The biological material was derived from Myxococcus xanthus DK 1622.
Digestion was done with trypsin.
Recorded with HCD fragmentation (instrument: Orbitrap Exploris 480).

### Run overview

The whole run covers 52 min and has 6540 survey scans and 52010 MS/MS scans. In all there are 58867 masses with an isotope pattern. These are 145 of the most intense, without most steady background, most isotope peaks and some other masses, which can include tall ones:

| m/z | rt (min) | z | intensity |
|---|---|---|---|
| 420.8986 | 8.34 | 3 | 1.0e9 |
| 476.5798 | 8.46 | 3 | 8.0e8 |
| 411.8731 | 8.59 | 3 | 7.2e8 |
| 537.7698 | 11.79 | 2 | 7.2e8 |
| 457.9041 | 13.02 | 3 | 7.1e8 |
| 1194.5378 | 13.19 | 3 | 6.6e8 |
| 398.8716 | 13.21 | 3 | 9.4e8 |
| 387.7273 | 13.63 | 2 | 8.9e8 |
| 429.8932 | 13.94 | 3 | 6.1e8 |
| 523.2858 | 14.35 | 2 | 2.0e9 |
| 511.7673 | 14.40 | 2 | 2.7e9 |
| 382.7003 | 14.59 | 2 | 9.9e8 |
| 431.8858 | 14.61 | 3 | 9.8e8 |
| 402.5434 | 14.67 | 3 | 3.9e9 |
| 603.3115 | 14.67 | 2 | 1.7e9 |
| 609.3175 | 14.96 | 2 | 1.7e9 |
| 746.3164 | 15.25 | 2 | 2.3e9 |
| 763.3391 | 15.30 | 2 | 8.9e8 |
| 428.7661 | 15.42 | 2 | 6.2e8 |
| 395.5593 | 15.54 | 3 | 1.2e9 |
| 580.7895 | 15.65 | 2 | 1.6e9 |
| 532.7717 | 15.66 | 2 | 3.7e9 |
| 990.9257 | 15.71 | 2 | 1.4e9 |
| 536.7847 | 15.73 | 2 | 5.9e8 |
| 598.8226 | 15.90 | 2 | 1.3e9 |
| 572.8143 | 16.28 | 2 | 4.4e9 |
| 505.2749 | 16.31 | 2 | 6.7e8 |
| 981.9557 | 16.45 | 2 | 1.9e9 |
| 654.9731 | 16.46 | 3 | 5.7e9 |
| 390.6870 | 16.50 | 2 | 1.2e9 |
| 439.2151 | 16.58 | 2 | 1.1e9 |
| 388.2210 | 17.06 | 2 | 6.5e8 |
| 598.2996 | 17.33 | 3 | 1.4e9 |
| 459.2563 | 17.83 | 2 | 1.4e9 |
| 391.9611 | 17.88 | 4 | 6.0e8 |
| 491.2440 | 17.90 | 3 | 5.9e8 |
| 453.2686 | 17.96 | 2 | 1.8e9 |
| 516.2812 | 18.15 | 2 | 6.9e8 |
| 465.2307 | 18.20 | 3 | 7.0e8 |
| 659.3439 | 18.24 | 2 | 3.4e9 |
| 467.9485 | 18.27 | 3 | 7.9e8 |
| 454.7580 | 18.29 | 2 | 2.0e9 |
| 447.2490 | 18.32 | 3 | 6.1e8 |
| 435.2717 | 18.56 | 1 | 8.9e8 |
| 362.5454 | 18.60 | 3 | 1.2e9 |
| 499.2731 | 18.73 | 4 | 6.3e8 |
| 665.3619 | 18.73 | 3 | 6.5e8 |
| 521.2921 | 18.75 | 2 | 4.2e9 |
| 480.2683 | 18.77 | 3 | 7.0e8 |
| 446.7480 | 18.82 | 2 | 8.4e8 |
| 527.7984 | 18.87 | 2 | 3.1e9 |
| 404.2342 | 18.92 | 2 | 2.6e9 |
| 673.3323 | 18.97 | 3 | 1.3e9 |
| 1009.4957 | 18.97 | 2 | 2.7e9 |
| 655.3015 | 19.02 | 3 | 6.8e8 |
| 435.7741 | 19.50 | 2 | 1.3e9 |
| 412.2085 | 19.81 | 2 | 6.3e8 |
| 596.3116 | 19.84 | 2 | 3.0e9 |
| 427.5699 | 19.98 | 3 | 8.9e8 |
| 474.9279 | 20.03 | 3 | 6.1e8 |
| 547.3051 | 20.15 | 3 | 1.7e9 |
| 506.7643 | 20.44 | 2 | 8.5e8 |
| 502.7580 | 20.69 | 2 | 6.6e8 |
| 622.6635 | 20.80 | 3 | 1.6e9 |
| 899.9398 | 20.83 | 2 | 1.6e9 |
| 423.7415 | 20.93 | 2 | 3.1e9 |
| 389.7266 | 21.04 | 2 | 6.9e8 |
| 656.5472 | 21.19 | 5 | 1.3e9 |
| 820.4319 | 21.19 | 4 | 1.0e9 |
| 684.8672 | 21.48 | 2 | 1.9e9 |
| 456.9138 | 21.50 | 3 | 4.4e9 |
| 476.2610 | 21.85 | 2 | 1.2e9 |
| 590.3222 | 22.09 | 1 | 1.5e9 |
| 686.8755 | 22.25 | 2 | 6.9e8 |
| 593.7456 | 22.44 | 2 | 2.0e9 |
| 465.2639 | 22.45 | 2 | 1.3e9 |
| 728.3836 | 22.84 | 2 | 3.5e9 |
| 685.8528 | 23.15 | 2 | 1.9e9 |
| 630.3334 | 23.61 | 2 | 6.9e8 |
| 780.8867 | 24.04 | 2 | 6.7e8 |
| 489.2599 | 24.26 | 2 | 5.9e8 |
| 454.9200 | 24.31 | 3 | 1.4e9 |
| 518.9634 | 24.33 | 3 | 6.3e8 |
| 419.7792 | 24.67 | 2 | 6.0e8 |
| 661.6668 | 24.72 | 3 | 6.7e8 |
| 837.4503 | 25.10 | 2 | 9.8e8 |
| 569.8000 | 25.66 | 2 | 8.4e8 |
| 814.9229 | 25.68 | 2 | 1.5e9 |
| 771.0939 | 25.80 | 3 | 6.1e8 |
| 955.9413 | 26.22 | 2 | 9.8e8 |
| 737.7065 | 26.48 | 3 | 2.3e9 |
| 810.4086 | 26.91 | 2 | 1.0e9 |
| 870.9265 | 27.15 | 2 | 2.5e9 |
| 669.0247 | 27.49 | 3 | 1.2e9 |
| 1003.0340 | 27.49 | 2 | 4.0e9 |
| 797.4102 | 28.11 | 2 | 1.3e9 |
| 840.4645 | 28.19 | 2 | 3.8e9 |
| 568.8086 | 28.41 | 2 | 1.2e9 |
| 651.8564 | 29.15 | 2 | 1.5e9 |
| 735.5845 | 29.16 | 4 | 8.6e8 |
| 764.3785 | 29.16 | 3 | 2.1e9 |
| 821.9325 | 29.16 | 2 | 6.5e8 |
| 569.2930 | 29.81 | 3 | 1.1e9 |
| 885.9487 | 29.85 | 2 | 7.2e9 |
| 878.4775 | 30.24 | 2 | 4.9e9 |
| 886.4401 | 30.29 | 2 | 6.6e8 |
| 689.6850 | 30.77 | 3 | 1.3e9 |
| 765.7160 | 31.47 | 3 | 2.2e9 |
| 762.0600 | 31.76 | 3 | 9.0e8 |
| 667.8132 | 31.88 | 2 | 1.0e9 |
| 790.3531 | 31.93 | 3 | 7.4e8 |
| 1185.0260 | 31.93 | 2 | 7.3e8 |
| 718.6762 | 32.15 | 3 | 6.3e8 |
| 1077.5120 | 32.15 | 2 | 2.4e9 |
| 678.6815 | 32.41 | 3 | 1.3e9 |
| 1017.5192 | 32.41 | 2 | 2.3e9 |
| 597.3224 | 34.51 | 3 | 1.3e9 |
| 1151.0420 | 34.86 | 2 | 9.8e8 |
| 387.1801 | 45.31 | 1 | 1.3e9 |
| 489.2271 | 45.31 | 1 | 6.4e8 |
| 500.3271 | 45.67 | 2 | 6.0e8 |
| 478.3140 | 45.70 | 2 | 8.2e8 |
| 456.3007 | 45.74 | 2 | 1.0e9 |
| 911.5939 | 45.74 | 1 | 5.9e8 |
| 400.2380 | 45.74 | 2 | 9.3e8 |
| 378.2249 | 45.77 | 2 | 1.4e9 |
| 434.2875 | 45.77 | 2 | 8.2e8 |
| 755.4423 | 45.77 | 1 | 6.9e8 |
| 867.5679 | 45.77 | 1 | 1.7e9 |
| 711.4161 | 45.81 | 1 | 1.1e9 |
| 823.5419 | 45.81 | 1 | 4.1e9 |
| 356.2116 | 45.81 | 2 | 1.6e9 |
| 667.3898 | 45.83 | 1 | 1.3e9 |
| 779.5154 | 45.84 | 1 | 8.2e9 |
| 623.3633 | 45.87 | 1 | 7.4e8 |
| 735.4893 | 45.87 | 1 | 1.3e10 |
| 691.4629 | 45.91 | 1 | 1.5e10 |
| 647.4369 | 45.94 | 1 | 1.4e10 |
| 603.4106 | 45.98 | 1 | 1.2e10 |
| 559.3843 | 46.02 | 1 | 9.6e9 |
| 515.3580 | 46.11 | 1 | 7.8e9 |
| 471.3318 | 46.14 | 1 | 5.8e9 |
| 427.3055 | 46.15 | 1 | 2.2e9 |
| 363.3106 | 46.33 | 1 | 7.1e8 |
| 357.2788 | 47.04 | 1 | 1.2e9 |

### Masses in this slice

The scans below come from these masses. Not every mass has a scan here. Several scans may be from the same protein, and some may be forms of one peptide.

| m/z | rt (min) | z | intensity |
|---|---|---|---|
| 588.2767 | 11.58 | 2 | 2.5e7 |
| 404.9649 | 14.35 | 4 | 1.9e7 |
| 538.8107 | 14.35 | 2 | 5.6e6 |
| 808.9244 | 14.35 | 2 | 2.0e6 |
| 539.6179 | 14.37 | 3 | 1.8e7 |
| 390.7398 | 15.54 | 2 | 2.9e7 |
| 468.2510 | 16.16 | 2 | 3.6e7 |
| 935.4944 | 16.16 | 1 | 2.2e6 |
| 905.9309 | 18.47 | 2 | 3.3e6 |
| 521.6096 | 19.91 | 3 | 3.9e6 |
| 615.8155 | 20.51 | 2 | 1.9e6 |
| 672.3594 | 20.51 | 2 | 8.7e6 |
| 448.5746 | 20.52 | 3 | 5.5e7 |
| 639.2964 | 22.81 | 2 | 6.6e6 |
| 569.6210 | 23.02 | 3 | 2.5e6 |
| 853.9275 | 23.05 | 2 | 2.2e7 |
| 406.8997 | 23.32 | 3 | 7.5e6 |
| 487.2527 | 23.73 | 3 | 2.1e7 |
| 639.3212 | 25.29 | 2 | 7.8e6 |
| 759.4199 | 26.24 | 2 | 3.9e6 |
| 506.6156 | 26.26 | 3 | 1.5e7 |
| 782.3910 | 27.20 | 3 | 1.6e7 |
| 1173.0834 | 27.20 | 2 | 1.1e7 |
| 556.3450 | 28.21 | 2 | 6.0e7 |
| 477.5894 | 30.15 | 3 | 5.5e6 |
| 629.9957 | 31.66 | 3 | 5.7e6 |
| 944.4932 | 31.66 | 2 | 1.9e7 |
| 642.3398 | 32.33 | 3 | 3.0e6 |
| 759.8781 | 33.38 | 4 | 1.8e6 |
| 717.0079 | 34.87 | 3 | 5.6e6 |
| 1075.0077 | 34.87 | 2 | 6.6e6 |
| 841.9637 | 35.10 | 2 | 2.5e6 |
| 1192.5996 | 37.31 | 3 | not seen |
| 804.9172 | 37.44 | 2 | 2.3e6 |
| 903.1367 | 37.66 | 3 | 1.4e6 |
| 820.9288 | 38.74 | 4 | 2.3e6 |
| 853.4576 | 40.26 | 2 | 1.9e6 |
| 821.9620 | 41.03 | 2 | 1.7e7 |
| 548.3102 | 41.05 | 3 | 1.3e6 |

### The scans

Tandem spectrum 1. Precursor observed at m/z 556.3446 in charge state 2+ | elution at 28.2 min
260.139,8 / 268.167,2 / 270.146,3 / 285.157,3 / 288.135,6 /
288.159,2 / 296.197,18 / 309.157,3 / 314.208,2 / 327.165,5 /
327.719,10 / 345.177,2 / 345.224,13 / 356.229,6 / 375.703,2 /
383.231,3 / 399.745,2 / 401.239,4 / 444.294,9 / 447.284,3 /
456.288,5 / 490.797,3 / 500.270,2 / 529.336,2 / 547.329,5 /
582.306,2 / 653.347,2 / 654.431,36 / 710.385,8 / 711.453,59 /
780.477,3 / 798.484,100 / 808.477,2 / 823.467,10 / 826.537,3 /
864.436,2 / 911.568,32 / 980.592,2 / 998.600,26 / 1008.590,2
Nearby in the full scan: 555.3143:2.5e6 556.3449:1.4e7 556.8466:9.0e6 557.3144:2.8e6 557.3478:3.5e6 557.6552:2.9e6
Suggested sequence: LSLSGPLVVAR 99%
From: Fumarate hydratase class I (fumB, Q1D7K8)
Fragment annotation:
GPL internal: 268.167
b3-H2O: 296.197
b3: 314.208
y6²⁺: 327.719
SLSG internal: 345.177
y3: 345.224
y7²⁺: 356.229
b4-H2O: 383.231
y8²⁺: 399.745
b4: 401.239
y4: 444.294
y9-H2O²⁺: 447.284
y9²⁺: 456.288
y10-H2O²⁺: 490.797
y6: 654.431
y7: 711.453
y8-H2O: 780.477
y8: 798.484
y9: 911.568
y10-H2O: 980.592
y10: 998.600

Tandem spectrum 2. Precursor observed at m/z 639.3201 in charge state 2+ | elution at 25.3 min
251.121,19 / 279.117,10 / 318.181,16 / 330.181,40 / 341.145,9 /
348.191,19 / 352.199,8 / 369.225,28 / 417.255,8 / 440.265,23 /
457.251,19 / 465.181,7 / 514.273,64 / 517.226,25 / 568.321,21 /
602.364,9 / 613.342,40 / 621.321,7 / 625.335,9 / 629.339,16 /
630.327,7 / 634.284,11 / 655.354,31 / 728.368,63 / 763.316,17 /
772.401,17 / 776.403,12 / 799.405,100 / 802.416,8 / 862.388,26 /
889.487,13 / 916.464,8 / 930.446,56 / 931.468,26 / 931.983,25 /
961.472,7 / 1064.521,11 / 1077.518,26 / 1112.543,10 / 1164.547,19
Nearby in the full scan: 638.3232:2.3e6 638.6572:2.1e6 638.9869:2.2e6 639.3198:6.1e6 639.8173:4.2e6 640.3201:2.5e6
Suggested sequence: LSFMADVGGPQR 99%
From: Response regulator (MXAN_5505, Q1D125)
Fragment annotation:
FM-CO internal: 251.121
FM internal: 279.117
b3-H2O: 330.181
b3: 348.191
y4: 457.251
FMAD internal: 465.181
y5: 514.273
y6: 613.342
y7: 728.368
y8: 799.405
y9: 930.446
y10: 1077.518
y11: 1164.547

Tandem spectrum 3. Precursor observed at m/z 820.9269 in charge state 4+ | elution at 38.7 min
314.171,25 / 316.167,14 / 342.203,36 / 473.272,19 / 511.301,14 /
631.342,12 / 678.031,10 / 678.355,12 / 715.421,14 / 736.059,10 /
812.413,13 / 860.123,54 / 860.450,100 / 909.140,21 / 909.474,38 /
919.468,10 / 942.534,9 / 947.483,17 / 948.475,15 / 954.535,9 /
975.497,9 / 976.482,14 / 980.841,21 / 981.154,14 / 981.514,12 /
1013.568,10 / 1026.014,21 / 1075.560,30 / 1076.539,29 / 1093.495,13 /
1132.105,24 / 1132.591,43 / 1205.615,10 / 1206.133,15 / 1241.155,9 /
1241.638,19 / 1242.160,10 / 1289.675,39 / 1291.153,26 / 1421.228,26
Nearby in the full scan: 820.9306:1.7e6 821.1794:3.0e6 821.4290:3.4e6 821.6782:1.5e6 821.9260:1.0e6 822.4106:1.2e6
Suggested sequence: IEVVDFPAFIVVDDKGNDFFANINKPSAAK 90%
From: Fumarate hydratase class I (fumB, Q1D7K8)
Fragment annotation:
VVD internal: 314.171
FPA internal: 316.167
b3: 342.203
y5: 473.272
y7: 715.421
y24³⁺: 860.123
y24³⁺+i: 860.450
y25³⁺: 909.140
y25³⁺+i: 909.474
y9: 942.534
y26³⁺: 947.483
y18²⁺: 976.482
y10: 1013.568
y19²⁺: 1026.014
y20²⁺: 1075.560
y21²⁺: 1132.105
y22²⁺: 1205.615
y23²⁺: 1241.155
y24²⁺: 1289.675

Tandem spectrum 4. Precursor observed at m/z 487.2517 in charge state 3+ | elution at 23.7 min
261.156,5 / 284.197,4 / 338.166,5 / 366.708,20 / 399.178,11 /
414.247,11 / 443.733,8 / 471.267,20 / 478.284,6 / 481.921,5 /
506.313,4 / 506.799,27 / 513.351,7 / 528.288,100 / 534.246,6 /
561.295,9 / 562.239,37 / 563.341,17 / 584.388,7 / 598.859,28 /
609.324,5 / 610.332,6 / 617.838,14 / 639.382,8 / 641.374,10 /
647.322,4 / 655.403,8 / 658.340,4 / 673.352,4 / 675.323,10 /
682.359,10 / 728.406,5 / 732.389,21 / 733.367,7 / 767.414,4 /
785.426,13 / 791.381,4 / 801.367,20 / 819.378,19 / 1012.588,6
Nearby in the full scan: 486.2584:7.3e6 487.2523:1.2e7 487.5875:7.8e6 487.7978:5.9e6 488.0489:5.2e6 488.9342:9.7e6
Suggested sequence: HGGFYLGSIGGPAAR 99%
From: Fumarate hydratase class I (fumB, Q1D7K8)
Fragment annotation:
b6²⁺: 338.166
b4: 399.178
y4: 414.247
y5: 471.267
y6: 528.288
a5: 534.246
b5: 562.239
y7: 641.374
b6: 675.323
y8: 728.406
y9-H2O: 767.414
y9: 785.426
a8: 791.381
b8-H2O: 801.367
b8: 819.378
Probably co-isolated: ILGVQQIAIGGADKAPLRK (4+, m/z 487.80): b3 284.197, y4 513.351, y5 584.388, b6 639.382, y10 1012.588

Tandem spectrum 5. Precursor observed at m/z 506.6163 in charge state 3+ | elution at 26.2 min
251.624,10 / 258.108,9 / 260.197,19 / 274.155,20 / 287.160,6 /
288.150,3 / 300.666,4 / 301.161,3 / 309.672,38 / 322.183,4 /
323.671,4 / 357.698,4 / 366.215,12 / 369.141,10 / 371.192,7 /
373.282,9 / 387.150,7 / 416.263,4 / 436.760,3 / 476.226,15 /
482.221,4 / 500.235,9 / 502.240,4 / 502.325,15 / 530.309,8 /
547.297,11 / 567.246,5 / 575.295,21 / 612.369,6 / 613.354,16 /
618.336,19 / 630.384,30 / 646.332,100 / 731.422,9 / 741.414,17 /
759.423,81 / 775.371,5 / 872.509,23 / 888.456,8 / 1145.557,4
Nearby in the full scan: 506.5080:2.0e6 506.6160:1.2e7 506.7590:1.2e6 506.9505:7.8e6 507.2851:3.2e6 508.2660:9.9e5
Suggested sequence: GFRDVALEQEILK 99%
From: Fumarate hydratase class I (fumB, Q1D7K8)
Fragment annotation:
EQ internal: 258.108
y2: 260.197
b5²⁺: 288.150
b6²⁺: 323.671
EQE-H2O internal: 369.141
LEQ internal: 371.192
y3: 373.282
EQE internal: 387.150
y7²⁺: 436.760
b4: 476.226
LEQE internal: 500.235
y4: 502.325
a5: 547.297
b5: 575.295
y5-H2O: 612.369
y5-NH3: 613.354
a6: 618.336
y5: 630.384
b6: 646.332
a7: 731.422
b7-H2O: 741.414
b7: 759.423
y7: 872.509
b8: 888.456
b10: 1145.557

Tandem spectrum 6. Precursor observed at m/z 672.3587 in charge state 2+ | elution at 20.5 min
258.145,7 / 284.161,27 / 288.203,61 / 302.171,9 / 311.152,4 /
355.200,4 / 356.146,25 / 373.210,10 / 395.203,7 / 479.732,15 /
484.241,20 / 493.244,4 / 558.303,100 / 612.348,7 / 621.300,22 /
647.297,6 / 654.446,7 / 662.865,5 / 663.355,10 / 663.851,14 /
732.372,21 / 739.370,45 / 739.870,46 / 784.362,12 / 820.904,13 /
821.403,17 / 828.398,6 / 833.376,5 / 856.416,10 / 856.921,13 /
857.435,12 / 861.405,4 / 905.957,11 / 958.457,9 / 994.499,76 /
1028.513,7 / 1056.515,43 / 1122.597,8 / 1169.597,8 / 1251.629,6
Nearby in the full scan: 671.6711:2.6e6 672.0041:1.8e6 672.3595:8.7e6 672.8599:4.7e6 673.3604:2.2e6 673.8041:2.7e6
Suggested sequence: IDLNRPMSEIR 95%
From: Fumarate hydratase class I (fumB, Q1D7K8)
Fragment annotation:
y2: 288.203
b6²⁺: 355.200
y8-NH3²⁺: 493.244
y9²⁺: 558.303
b5: 612.348
parent-H2O²⁺: 663.355
parent-NH3²⁺: 663.851
y6: 732.372
a9: 1028.513
b9: 1056.515
b10: 1169.597

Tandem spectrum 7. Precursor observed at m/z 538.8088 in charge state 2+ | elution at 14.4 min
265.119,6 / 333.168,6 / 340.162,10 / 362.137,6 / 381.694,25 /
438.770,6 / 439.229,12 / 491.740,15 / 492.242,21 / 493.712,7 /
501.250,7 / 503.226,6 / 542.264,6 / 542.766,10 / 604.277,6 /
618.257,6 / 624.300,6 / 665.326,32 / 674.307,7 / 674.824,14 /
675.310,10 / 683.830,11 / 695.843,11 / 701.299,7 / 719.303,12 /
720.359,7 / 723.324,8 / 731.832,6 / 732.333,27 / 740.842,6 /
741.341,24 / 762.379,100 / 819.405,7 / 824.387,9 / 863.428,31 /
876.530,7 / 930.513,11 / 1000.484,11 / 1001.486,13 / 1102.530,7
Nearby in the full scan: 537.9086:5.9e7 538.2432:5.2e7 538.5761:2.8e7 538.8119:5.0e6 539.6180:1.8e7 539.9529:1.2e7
Suggested sequence: AELSRYPIK 90%
From: Fumarate hydratase class I (fumB, Q1D7K8)
Fragment annotation:
y7²⁺: 438.770
b6: 720.359
y7: 876.530
b8: 930.513
Probably co-isolated: MDTYTHTPPEYTR (3+, m/z 537.91): y3 439.229, y5 665.326, y6 762.379, y7 863.428, y8 1000.484

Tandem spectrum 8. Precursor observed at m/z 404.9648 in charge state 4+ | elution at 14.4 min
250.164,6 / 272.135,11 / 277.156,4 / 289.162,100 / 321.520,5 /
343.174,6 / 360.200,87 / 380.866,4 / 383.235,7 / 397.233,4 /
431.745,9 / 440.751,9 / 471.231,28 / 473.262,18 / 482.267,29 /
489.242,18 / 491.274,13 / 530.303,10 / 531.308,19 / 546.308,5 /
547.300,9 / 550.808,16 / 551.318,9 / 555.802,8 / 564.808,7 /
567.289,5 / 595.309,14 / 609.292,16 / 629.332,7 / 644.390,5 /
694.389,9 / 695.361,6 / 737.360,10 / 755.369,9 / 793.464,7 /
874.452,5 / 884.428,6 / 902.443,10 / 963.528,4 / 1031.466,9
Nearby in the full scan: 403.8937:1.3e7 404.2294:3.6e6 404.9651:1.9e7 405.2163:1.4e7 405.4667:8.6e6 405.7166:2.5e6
Suggested sequence: LLSKDHVSTFEAGGR 99%
From: Fumarate hydratase class I (fumB, Q1D7K8)
Fragment annotation:
y3-NH3: 272.135
y3: 289.162
y4-NH3: 343.174
y4: 360.200
b7²⁺: 397.233
b8-H2O²⁺: 431.745
b8²⁺: 440.751
y5-H2O: 471.231
b9-H2O²⁺: 482.267
y5: 489.242
b9²⁺: 491.274
b10-H2O²⁺: 555.802
b10²⁺: 564.808
b11²⁺: 629.332
b6: 694.389
y7: 737.360
b7: 793.464
b9-H2O: 963.528

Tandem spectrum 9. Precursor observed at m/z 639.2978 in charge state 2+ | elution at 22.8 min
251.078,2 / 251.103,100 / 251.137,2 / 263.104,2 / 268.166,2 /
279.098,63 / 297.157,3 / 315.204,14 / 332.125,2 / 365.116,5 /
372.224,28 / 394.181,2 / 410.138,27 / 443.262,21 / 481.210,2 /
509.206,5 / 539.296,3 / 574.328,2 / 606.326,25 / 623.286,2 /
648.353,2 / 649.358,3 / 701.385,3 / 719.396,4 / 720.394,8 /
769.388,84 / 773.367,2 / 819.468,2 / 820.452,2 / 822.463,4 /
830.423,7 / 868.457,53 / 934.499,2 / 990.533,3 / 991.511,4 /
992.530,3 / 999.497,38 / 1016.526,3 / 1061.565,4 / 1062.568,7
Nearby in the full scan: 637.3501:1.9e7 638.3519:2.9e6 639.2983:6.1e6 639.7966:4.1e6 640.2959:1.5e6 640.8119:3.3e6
Suggested sequence: DYMVYYAGPAK 99%
From: Fumarate hydratase class I (fumB, Q1D7K8)
Fragment annotation:
a2: 251.103
b2: 279.098
AGPA internal: 297.157
y3: 315.204
y4: 372.224
YMV internal: 394.181
b3: 410.138
y5: 443.262
a4: 481.210
b4: 509.206
y6: 606.326
y7: 769.388
y8: 868.457
y9: 999.497

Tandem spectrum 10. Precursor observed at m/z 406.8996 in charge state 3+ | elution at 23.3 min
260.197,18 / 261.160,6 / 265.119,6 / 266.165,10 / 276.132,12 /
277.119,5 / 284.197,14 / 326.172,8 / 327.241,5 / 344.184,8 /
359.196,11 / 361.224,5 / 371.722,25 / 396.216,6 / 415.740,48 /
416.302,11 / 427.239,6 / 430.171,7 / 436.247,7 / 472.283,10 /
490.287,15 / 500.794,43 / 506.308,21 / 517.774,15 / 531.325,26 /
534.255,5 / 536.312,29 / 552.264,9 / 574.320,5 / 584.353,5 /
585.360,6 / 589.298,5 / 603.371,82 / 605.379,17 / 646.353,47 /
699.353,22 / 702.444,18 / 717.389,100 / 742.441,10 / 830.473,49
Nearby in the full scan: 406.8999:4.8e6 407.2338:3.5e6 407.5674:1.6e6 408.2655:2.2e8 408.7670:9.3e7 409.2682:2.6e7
Suggested sequence: FAGLLADDRLK 50%; FAGILADDRLK 50%
I/L variants: identical fragment masses.
From: Response regulator (MXAN_5505, Q1D125)
Fragment annotation (best match):
y2: 260.197
y4²⁺: 266.165
b3: 276.132
GLL internal: 284.197
y6²⁺: 359.196
y7²⁺: 415.740
y3: 416.302
y8²⁺: 472.283
y9²⁺: 500.794
y4: 531.325
y10²⁺: 536.312
y5: 646.353
y6: 717.389
y7: 830.473

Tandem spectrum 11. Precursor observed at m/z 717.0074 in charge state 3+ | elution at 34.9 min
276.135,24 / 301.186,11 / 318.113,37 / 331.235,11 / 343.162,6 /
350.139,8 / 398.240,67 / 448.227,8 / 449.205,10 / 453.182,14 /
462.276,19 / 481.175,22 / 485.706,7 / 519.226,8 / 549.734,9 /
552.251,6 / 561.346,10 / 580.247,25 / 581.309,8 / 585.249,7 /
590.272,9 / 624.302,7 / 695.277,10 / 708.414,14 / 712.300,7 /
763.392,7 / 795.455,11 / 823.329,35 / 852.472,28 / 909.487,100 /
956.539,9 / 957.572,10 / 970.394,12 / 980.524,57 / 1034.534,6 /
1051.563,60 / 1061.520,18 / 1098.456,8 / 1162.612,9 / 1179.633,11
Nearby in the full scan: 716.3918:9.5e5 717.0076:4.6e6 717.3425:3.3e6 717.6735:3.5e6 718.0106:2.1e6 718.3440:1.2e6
Suggested sequence: MDAYVDQFQAAGGSFVMLAK 99%
From: Fumarate hydratase class I (fumB, Q1D7K8)
Fragment annotation:
QF internal: 276.135
b3: 318.113
y3: 331.235
VDQ internal: 343.162
DAY internal: 350.139
DAYV internal: 449.205
a4: 453.182
y4: 462.276
b4: 481.175
a5: 552.251
y5: 561.346
b5: 580.247
y12-H2O²⁺: 581.309
b6: 695.277
y6: 708.414
y7: 795.455
b7: 823.329
y8: 852.472
y9: 909.487
b8: 970.394
y10: 980.524
y11-NH3: 1034.534
y11: 1051.563
b9: 1098.456
y12-NH3: 1162.612
y12: 1179.633

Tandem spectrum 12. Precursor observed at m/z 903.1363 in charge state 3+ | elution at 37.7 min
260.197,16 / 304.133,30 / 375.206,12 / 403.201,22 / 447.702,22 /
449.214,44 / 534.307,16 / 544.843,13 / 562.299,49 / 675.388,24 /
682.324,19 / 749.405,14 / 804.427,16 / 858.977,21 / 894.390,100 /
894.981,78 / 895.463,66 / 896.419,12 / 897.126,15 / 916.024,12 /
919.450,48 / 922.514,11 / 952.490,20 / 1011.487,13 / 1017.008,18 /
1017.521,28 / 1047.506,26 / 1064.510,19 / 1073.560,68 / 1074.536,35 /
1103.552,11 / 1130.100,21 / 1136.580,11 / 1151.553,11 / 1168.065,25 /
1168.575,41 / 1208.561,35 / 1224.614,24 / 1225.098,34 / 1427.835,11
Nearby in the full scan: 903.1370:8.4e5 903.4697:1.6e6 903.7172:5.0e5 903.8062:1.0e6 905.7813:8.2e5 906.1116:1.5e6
Suggested sequence: [Gln->pyro-Glu]-QLSHILEDPEASSNDRFVALELLK 90%
From: Fumarate hydratase class I (fumB, Q1D7K8)
Fragment annotation:
y2: 260.197
b4: 449.214
a5: 534.307
y9²⁺: 544.843
b5: 562.299
b6: 675.388
b7: 804.427
y16²⁺: 894.981
parent-H2O³⁺: 897.126
b8: 919.450
y17²⁺: 952.490
b18²⁺: 1011.487
y18²⁺: 1017.008
y19²⁺: 1073.560
b20²⁺: 1103.552
y20²⁺: 1130.100
b21²⁺: 1168.065
b21²⁺+i: 1168.575
b22²⁺: 1224.614

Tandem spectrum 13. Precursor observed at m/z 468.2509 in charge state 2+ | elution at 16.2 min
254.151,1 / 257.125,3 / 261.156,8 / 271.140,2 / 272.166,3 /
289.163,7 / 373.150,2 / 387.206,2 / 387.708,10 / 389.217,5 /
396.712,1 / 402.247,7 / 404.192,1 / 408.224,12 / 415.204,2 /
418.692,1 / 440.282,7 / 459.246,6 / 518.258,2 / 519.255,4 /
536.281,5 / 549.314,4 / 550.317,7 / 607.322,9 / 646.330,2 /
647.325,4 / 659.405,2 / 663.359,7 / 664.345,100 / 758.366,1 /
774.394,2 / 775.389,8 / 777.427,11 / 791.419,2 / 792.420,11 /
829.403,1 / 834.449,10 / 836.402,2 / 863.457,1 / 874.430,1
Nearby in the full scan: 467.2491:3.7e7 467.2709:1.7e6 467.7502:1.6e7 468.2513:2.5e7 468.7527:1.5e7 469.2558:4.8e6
Suggested sequence: TGIGAQFGGK 99%
From: Fumarate hydratase class I (fumB, Q1D7K8)
Fragment annotation:
b3-H2O: 254.151
GAQ internal: 257.125
y3: 261.156
y8²⁺: 389.217
GAQF internal: 404.192
y4: 408.224
parent-H2O²⁺: 459.246
y5-NH3: 519.255
y5: 536.281
y6: 607.322
y7: 664.345
y8: 777.427
y9: 834.449
Probably co-isolated: AAQNFLNR (2+, m/z 467.25): b3 271.140, y2 289.163, y3 402.247, y4 549.314, y5 663.359, y6 791.419

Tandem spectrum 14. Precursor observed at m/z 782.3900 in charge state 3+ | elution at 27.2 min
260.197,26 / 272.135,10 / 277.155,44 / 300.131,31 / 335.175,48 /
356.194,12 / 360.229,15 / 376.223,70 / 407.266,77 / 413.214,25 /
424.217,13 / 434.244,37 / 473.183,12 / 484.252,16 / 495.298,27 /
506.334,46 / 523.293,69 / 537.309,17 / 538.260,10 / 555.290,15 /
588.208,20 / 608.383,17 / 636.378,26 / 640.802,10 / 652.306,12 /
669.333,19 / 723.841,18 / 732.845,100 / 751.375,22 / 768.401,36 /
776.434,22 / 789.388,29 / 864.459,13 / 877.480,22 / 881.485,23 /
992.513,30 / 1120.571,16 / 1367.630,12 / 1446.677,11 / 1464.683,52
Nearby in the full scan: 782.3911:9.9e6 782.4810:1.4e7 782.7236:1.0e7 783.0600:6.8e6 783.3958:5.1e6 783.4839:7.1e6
Suggested sequence: NANIAAGGVLPSC[Carbamidomethyl]QDTGTAIVMGK 99%
From: Fumarate hydratase class I (fumB, Q1D7K8)
Fragment annotation:
a3: 272.135
b3: 300.131
y3: 335.175
b4: 413.214
y4: 434.244
PSC[Carbamidomethyl]Q internal: 473.183
b5: 484.252
b6-NH3: 538.260
b6: 555.290
PSC[Carbamidomethyl]QD internal: 588.208
y12²⁺: 640.802
b8-NH3: 652.306
b8: 669.333
y14-H2O²⁺: 723.841
y14²⁺: 732.845
b9-NH3: 751.375
b9: 768.401
y8: 776.434
y15²⁺: 789.388
b10-NH3: 864.459
y9: 877.480
b10: 881.485
y10: 992.513
y11: 1120.571
y13: 1367.630
y14-H2O: 1446.677
y14: 1464.683

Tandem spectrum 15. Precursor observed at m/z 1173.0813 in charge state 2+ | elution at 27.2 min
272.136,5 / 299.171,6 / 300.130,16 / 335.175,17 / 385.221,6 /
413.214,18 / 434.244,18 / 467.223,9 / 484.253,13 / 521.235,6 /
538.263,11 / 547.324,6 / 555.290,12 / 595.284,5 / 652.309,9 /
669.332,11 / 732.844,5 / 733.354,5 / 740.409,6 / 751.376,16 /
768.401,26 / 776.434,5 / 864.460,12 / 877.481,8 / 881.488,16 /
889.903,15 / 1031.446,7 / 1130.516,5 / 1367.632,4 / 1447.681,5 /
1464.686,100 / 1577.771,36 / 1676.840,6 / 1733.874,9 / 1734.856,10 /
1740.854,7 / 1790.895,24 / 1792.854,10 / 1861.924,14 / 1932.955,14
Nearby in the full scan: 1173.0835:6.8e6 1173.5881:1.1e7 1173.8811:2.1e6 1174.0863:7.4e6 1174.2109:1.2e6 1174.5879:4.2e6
The same neutral mass as scan 14, at another charge and at about the same time. The peaks in common include that scan's b10, y3, y4, y8, y9, y13, y14 and y14²⁺.
Suggested sequence: NANIAAGGVLPSC[Carbamidomethyl]QDTGTAIVMGK 99%
From: Fumarate hydratase class I (fumB, Q1D7K8)
Fragment annotation:
a3: 272.136
ANI internal: 299.171
b3: 300.130
y3: 335.175
a4: 385.221
b4: 413.214
y4: 434.244
b5-NH3: 467.223
b5: 484.253
b6-NH3: 538.263
y5: 547.324
b6: 555.290
b7-NH3: 595.284
b8-NH3: 652.309
b8: 669.332
y14²⁺: 732.844
a9: 740.409
b9-NH3: 751.376
b9: 768.401
y8: 776.434
b10-NH3: 864.460
y9: 877.481
b10: 881.488
y13: 1367.632
y14: 1464.686
y15: 1577.771
y16: 1676.840
y17: 1733.874
y18: 1790.895
y19: 1861.924
y20: 1932.955

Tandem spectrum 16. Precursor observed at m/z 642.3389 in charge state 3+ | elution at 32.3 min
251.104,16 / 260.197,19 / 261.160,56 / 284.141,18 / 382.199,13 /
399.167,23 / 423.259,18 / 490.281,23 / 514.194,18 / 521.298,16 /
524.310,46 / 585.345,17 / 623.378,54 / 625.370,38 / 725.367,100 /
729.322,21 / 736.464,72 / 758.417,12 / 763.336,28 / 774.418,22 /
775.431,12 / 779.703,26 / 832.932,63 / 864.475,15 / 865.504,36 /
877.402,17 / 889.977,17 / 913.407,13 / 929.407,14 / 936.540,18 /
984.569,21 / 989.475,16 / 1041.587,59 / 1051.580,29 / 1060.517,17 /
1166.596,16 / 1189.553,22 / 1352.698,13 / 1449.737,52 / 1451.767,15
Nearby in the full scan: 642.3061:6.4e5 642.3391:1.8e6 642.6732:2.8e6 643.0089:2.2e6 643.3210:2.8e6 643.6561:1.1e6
Suggested sequence: FISKPWDDAELVTYLK 99%
From: Response regulator (MXAN_5505, Q1D125)
Fragment annotation:
y2: 260.197
b2: 261.160
PW internal: 284.141
PWD internal: 399.167
y3: 423.259
PWDD internal: 514.194
y4: 524.310
y5: 623.378
y12²⁺: 725.367
y6: 736.464
y14²⁺: 832.932
y7: 865.504
y8: 936.540
b8: 989.475
y9: 1051.580
b9: 1060.517
y10: 1166.596
b10: 1189.553
y12: 1449.737

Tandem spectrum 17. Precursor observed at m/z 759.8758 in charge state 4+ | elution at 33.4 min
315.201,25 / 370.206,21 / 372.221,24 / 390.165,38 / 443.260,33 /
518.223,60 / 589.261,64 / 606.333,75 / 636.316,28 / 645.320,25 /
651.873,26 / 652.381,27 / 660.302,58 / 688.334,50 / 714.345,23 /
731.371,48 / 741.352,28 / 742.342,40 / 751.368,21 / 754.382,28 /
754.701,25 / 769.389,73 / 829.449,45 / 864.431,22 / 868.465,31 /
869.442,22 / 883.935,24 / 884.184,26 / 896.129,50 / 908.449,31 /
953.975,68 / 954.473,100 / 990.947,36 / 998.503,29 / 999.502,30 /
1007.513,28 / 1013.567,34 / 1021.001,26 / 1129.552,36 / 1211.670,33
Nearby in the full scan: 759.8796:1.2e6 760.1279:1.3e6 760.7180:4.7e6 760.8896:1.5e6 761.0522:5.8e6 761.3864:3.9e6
Suggested sequence: IKEVLDAGN[Deamidated]GMPQYLKDYMVYYAGPAK with an M+1 precursor 90%
From: Fumarate hydratase class I (fumB, Q1D7K8)
Fragment annotation:
y3: 315.201
y4: 372.221
y5: 443.260
y6: 606.333
y16³⁺: 636.316
y13-NH3²⁺: 751.368
y7: 769.389
y8: 868.465
y16²⁺: 953.975
y16²⁺+i: 954.473
b10: 998.503
y9: 999.502
b11: 1129.552

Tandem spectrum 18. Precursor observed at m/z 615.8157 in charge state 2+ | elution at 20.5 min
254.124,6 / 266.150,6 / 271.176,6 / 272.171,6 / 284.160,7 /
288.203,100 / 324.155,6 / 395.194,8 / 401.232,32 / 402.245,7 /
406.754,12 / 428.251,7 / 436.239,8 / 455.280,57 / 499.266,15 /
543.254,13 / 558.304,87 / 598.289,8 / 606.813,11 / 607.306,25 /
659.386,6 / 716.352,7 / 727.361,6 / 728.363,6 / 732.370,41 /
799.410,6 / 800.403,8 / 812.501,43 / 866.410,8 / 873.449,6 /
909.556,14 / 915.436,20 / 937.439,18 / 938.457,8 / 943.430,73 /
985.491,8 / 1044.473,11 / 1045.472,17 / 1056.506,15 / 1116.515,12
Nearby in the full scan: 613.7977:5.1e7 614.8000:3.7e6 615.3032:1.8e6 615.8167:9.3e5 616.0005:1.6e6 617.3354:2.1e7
Relative to scan 6, the neutral mass is about 113.09 Da lighter. The two peak together, so the shorter may have broken off the longer in the ion source. Recurring here: scan 6's y2, y6 and y9²⁺. Shifted by that mass: that scan's b5 to 499.266 (b4 here), b9 to 943.430 (b8 here), b10 to 1056.506 (b9 here).
Suggested sequence: DLNRPMSEIR 99%
From: Fumarate hydratase class I (fumB, Q1D7K8)
Fragment annotation:
y2-NH3: 271.176
y2: 288.203
b4: 499.266
y9²⁺: 558.304
parent-H2O²⁺: 606.813
parent-NH3²⁺: 607.306
b6: 727.361
y6: 732.370
a8: 915.436
b8: 943.430
y8-NH3: 985.491
b9: 1056.506

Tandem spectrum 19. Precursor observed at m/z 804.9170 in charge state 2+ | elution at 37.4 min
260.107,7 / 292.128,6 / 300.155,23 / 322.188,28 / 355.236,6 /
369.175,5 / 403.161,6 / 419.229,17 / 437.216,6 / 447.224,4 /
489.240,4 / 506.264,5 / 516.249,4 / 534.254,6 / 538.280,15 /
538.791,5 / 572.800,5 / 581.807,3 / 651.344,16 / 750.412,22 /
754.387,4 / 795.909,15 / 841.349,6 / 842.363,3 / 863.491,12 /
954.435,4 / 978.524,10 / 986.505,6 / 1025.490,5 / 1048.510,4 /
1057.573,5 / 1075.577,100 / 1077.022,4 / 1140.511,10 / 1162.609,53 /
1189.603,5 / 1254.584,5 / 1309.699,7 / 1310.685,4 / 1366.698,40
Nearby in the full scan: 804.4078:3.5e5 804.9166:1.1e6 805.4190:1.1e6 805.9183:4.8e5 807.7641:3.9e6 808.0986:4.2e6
Suggested sequence: LEGFSPDIVLTDFR 99%
From: Response regulator (MXAN_5505, Q1D125)
Fragment annotation:
GFS internal: 292.128
b3: 300.155
y2: 322.188
a4: 419.229
y3: 437.216
b4: 447.224
a5: 506.264
b5-H2O: 516.249
b5: 534.254
y10-H2O²⁺: 572.800
y10²⁺: 581.807
y5: 651.344
y6: 750.412
parent-H2O²⁺: 795.909
y7: 863.491
y8: 978.524
y9-H2O: 1057.573
y9: 1075.577
y10: 1162.609
y12: 1366.698

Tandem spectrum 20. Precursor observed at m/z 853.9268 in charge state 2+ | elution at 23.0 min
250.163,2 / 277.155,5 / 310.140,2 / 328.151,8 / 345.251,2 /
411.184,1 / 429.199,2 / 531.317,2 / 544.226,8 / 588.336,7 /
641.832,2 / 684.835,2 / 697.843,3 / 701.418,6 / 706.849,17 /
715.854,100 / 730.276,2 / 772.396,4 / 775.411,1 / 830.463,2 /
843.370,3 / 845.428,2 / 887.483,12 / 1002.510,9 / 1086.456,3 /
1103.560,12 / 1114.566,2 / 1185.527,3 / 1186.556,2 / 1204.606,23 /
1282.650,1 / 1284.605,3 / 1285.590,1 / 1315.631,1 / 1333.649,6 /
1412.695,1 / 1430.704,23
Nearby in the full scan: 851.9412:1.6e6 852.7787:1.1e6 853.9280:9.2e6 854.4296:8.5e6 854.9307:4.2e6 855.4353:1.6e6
Suggested sequence: YLPETTDGELGGEVVK 99%
From: Fumarate hydratase class I (fumB, Q1D7K8)
Fragment annotation:
b2: 277.155
PET-H2O internal: 310.140
PET internal: 328.151
y3: 345.251
PETT internal: 429.199
y5: 531.317
PETTD internal: 544.226
y6: 588.336
y7: 701.418
y14-H2O²⁺: 706.849
y14²⁺: 715.854
y15²⁺: 772.396
y8: 830.463
y9: 887.483
y10: 1002.510
y11: 1103.560
y12: 1204.606
y13-H2O: 1315.631
y13: 1333.649
y14-H2O: 1412.695
y14: 1430.704

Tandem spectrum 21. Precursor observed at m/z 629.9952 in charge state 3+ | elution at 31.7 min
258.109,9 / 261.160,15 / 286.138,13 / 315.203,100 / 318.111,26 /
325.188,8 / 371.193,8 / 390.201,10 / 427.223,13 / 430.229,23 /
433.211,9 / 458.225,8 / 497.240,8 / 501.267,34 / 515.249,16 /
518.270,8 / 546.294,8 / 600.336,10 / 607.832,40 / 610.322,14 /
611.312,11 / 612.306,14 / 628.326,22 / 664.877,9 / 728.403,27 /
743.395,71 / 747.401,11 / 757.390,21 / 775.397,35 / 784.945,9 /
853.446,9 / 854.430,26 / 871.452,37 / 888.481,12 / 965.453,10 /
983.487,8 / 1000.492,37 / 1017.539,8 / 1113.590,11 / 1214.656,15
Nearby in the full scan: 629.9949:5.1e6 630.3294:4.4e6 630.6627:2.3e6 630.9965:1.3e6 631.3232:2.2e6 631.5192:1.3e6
Suggested sequence: ITQDGIFLEQLEADPAK 99%
From: Fumarate hydratase class I (fumB, Q1D7K8)
Fragment annotation:
EQ internal: 258.109
IF internal: 261.160
DGI internal: 286.138
y3: 315.203
b3-H2O: 325.188
LEQ internal: 371.193
FLE internal: 390.201
y8-H2O²⁺: 427.223
y4: 430.229
DGIF internal: 433.211
b4: 458.225
b5-H2O: 497.240
y5: 501.267
b5: 515.249
a6: 600.336
b6-H2O: 610.322
y6-H2O: 612.306
b6: 628.326
y7: 743.395
a7: 747.401
b7-H2O: 757.390
b7: 775.397
y8-H2O: 853.446
y8-NH3: 854.430
y8: 871.452
b8: 888.481
y9: 1000.492
y10: 1113.590

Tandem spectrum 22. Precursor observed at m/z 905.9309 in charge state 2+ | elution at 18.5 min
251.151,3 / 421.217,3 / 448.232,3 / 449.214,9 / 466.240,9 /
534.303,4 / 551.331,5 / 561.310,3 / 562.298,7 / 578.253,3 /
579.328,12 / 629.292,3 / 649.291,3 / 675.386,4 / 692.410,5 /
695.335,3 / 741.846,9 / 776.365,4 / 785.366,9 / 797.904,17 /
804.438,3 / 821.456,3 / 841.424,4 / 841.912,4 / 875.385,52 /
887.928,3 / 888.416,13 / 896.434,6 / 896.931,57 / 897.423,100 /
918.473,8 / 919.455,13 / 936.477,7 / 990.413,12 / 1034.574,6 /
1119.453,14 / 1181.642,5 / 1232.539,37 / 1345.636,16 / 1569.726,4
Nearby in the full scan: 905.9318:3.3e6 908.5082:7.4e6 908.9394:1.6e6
Suggested sequence: QLSHILEDPEASSNDR 99%
From: Fumarate hydratase class I (fumB, Q1D7K8)
Fragment annotation:
HI internal: 251.151
b4-H2O: 448.232
b4-NH3: 449.214
b4: 466.240
a5: 551.331
b5-H2O: 561.310
b5-NH3: 562.298
y5: 578.253
b5: 579.328
y6: 649.291
b6-NH3: 675.386
b6: 692.410
b13-H2O²⁺: 695.335
y13²⁺: 741.846
y14-H2O²⁺: 776.365
y14²⁺: 785.366
b7-NH3: 804.438
b7: 821.456
y15²⁺: 841.912
y8: 875.385
parent-H2O²⁺: 896.931
parent-NH3²⁺: 897.423
b8-H2O: 918.473
b8-NH3: 919.455
b8: 936.477
y9: 990.413
y10: 1119.453
y11: 1232.539
y12: 1345.636
y14: 1569.726

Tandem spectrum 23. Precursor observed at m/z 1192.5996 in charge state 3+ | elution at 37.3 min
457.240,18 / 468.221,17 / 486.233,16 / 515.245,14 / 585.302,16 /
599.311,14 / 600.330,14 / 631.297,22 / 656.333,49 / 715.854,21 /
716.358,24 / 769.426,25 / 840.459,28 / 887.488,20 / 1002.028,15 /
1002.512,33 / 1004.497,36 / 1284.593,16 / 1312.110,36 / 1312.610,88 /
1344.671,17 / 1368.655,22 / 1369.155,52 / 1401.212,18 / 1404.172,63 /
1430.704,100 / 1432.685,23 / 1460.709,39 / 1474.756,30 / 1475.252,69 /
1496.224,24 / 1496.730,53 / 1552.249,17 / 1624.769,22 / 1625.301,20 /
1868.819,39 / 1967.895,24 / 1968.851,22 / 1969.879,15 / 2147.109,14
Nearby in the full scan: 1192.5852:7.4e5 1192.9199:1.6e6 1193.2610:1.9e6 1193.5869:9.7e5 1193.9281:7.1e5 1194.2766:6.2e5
Compared with scan 20, the neutral mass is about 1868.94 Da heavier. Recurring here: that scan's y9, y10, y14 and y14²⁺.
Suggested sequence: ITQDGIFLEQLEADPAKYLPETTDGELGGEVVK 90%
From: Fumarate hydratase class I (fumB, Q1D7K8)
Fragment annotation:
b5: 515.245
y14²⁺: 715.854
y14²⁺+i: 716.358
y9: 887.488
y19²⁺: 1002.028
y10: 1002.512
y25²⁺: 1344.671
y26²⁺: 1401.212
y14: 1430.704
y27²⁺: 1474.756
y27²⁺+i: 1475.252
Probably co-isolated: AVSAGAQAIALGDADVVVVGGMESMSNAPYISHTMR (3+, m/z 1192.58): b6 457.240, b7 585.302, y5 631.297, b8 656.333, b9 769.426, b10 840.459, y8 1004.497, y17 1868.819, y18 1967.895

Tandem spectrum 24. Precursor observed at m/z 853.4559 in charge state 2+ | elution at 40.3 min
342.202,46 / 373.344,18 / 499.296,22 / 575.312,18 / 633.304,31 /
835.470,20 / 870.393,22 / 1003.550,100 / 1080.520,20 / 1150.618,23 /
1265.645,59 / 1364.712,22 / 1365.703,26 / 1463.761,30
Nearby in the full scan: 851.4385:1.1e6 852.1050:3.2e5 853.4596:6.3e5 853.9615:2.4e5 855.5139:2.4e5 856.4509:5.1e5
Suggested sequence: IEVVDFPAFIVVDDK 99%
From: Fumarate hydratase class I (fumB, Q1D7K8)
Fragment annotation:
b3: 342.202
y5: 575.312
y7: 835.470
y9: 1003.550
y10: 1150.618
y11: 1265.645
y12: 1364.712
y12+i: 1365.703
y13: 1463.761

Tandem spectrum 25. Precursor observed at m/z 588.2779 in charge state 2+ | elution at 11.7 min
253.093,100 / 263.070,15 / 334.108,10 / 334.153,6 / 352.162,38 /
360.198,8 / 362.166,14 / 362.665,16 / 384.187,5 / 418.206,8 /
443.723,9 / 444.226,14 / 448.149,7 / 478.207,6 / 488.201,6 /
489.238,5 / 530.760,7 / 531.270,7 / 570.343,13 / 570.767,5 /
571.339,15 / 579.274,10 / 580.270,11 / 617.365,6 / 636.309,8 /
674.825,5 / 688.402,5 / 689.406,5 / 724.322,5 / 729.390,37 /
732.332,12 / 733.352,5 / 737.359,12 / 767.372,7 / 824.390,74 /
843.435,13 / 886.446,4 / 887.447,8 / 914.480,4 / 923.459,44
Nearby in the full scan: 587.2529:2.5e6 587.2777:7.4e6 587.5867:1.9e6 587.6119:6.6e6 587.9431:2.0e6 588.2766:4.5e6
Relative to scan 8, this peptide measures about 441.29 Da lighter. The peaks in common include scan 8's y4, y5 and y7. Shifted by that mass: scan 8's b6 to 253.093 (b2 here).
Suggested sequence: DHVSTFEAGGR 99%
From: Fumarate hydratase class I (fumB, Q1D7K8)
Fragment annotation:
b2: 253.093
b3-H2O: 334.153
b3: 352.162
y4: 360.198
y5: 489.238
y10²⁺: 530.760
parent-H2O²⁺: 579.274
y6: 636.309
y7: 737.359
y8: 824.390
y9: 923.459

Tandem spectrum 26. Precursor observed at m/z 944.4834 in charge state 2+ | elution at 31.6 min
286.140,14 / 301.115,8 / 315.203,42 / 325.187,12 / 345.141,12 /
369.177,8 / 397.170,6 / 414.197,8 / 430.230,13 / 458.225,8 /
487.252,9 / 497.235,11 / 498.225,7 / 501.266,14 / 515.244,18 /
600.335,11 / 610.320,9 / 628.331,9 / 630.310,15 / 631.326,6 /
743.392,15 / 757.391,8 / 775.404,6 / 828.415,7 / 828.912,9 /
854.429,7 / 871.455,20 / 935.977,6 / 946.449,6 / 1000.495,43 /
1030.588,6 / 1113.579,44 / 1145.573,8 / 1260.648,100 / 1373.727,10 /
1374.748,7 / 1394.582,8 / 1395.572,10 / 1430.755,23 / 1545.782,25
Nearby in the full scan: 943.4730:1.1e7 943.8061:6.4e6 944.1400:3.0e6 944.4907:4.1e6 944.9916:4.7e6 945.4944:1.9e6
Same neutral mass as scan 21, in a different charge state and at about the same time. Shared peaks include that scan's b7, y3, y4, y5, y7, y8, y9 and y10.
Suggested sequence: ITQDGIFLEQLEADPAK 90%
From: Fumarate hydratase class I (fumB, Q1D7K8)
Fragment annotation:
DGI internal: 286.140
QDG internal: 301.115
y3: 315.203
b3-H2O: 325.187
TQD internal: 345.141
QDGI internal: 414.197
y4: 430.230
b4: 458.225
a5: 487.252
b5-H2O: 497.235
b5-NH3: 498.225
y5: 501.266
b5: 515.244
a6: 600.335
b6-H2O: 610.320
b6: 628.331
y6: 630.310
y7: 743.392
b7-H2O: 757.391
b7: 775.404
y15-H2O²⁺: 828.415
y15-NH3²⁺: 828.912
y8-NH3: 854.429
y8: 871.455
parent-NH3²⁺: 935.977
y9: 1000.495
y10: 1113.579
y11: 1260.648
y12: 1373.727
y13: 1430.755
y14: 1545.782

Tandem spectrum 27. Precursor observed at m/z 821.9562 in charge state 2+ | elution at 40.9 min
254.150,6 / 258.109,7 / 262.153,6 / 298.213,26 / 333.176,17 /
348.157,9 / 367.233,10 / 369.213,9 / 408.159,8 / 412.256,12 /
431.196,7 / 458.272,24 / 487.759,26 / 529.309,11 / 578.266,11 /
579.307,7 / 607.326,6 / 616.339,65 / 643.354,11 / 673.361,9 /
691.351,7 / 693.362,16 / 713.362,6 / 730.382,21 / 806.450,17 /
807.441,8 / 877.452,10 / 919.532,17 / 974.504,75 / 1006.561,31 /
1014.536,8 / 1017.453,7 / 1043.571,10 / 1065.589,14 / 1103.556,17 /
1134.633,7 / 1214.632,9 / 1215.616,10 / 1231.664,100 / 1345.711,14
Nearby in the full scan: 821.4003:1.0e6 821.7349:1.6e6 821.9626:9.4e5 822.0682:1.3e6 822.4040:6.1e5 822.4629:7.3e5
Suggested sequence: ALLNPQSLLNFVDAK 90%
From: Fumarate hydratase class I (fumB, Q1D7K8)
Fragment annotation:
b3: 298.213
y3: 333.176
b4: 412.256
y5: 579.307
y11-H2O²⁺: 607.326
y11²⁺: 616.339
y12²⁺: 673.361
y6: 693.362
y7: 806.450
y8: 919.532
y9: 1006.561
y10: 1134.633
y11-NH3: 1214.632
y11: 1231.664
y12: 1345.711

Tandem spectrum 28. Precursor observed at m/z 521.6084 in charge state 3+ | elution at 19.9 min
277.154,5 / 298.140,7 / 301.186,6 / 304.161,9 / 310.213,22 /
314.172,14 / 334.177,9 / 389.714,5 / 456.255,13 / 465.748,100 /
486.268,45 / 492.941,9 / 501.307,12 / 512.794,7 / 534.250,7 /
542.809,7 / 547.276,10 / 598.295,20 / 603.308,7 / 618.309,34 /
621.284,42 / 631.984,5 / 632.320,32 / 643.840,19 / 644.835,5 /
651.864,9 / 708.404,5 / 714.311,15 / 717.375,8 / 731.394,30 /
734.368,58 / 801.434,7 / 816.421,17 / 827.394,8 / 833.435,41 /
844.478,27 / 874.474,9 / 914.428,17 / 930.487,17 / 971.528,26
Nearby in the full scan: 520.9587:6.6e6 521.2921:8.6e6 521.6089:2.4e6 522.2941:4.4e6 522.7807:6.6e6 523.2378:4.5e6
Suggested sequence: YLDSLPTEGNKLGR 90%
From: Fumarate hydratase class I (fumB, Q1D7K8)
Fragment annotation:
b2: 277.154
y9²⁺: 486.268
y10²⁺: 542.809
y12²⁺: 643.840
y8: 874.474
y9: 971.528

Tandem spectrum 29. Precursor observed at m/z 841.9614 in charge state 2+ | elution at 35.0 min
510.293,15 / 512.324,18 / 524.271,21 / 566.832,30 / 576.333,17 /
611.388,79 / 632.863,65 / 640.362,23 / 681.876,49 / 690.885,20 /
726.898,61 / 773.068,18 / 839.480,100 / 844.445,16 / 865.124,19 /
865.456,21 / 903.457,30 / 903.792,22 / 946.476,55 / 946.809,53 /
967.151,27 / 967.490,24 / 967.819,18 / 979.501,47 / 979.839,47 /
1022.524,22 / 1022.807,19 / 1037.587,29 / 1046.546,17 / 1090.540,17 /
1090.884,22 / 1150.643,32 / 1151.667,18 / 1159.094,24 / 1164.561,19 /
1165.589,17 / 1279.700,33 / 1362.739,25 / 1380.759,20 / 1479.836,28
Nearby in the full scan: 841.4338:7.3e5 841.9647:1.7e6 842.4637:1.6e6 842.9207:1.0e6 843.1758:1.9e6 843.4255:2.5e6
Suggested sequence: LRLEVPMPTLETVNA 99%
From: Response regulator (MXAN_5505, Q1D125)
Fragment annotation:
b9-H2O²⁺: 510.293
b4: 512.324
b10-H2O²⁺: 566.832
b5: 611.388
b11²⁺: 640.362
b12-H2O²⁺: 681.876
b12²⁺: 690.885
b7: 839.480
y8: 844.445
b9: 1037.587
b11: 1279.700
b12-H2O: 1362.739
b12: 1380.759
b13: 1479.836

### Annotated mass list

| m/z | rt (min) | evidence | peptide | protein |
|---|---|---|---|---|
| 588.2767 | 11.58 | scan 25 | DHVSTFEAGGR | fumB |
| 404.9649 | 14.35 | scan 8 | LLSKDHVSTFEAGGR | fumB |
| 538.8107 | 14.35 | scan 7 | AELSRYPIK | fumB |
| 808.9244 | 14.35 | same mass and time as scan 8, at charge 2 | LLSKDHVSTFEAGGR | fumB |
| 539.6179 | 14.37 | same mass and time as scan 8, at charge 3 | LLSKDHVSTFEAGGR | fumB |
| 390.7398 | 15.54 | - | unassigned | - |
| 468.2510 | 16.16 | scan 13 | TGIGAQFGGK | fumB |
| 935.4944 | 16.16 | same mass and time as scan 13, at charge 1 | TGIGAQFGGK | fumB |
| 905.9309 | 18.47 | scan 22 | QLSHILEDPEASSNDR | fumB |
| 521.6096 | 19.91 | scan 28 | YLDSLPTEGNKLGR | fumB |
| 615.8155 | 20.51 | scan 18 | DLNRPMSEIR | fumB |
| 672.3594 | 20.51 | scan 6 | IDLNRPMSEIR | fumB |
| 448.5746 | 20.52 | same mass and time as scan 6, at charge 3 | IDLNRPMSEIR | fumB |
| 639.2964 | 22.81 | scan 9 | DYMVYYAGPAK | fumB |
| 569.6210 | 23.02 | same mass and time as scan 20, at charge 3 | YLPETTDGELGGEVVK | fumB |
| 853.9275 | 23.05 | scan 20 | YLPETTDGELGGEVVK | fumB |
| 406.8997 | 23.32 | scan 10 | FAGLLADDRLK (I or L uncertain) | Response regulator (Q1D125) |
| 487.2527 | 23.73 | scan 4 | HGGFYLGSIGGPAAR | fumB |
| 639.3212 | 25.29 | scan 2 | LSFMADVGGPQR | Response regulator (Q1D125) |
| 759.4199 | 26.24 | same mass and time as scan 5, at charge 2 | GFRDVALEQEILK | fumB |
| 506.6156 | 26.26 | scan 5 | GFRDVALEQEILK | fumB |
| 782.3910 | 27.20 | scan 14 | NANIAAGGVLPSC[Carbamidomethyl]QDTGTAIVMGK | fumB |
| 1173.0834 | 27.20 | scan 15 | NANIAAGGVLPSC[Carbamidomethyl]QDTGTAIVMGK | fumB |
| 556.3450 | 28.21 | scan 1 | LSLSGPLVVAR | fumB |
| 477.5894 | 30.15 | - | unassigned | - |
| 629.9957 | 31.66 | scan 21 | ITQDGIFLEQLEADPAK | fumB |
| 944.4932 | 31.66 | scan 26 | ITQDGIFLEQLEADPAK | fumB |
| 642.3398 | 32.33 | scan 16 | FISKPWDDAELVTYLK | Response regulator (Q1D125) |
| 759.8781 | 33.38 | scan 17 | IKEVLDAGN[Deamidated]GMPQYLKDYMVYYAGPAK with an M+1 precursor | fumB |
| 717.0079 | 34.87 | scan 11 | MDAYVDQFQAAGGSFVMLAK | fumB |
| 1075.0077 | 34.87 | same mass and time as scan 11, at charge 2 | MDAYVDQFQAAGGSFVMLAK | fumB |
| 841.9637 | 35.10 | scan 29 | LRLEVPMPTLETVNA | Response regulator (Q1D125) |
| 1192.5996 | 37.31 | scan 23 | ITQDGIFLEQLEADPAKYLPETTDGELGGEVVK | fumB |
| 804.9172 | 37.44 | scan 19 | LEGFSPDIVLTDFR | Response regulator (Q1D125) |
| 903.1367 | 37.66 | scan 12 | [Gln->pyro-Glu]-QLSHILEDPEASSNDRFVALELLK | fumB |
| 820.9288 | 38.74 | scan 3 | IEVVDFPAFIVVDDKGNDFFANINKPSAAK | fumB |
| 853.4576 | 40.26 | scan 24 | IEVVDFPAFIVVDDK | fumB |
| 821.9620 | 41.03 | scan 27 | ALLNPQSLLNFVDAK | fumB |
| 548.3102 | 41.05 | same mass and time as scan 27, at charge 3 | ALLNPQSLLNFVDAK | fumB |

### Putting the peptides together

- Scans 1, 3, 4, 5, 6, 7, 8, 9, 11, 12, 13, 14, 15, 17, 18, 20, 21, 22, 23, 24, 25, 26, 27 and 28: 22 peptides of Fumarate hydratase class I (fumB, Q1D7K8). These scans cover residues 45-59, 91-138, 223-237, 274-300, 305-314, 350-402, 405-415, 422-448, 466-485, 499-513 and 538-567 of its 569 residues.
- Scans 2, 10, 16, 19 and 29: 5 peptides of Response regulator (MXAN_5505, Q1D125). These scans cover residues 43-56, 102-117, 174-184 and 197-223 of its 231 residues.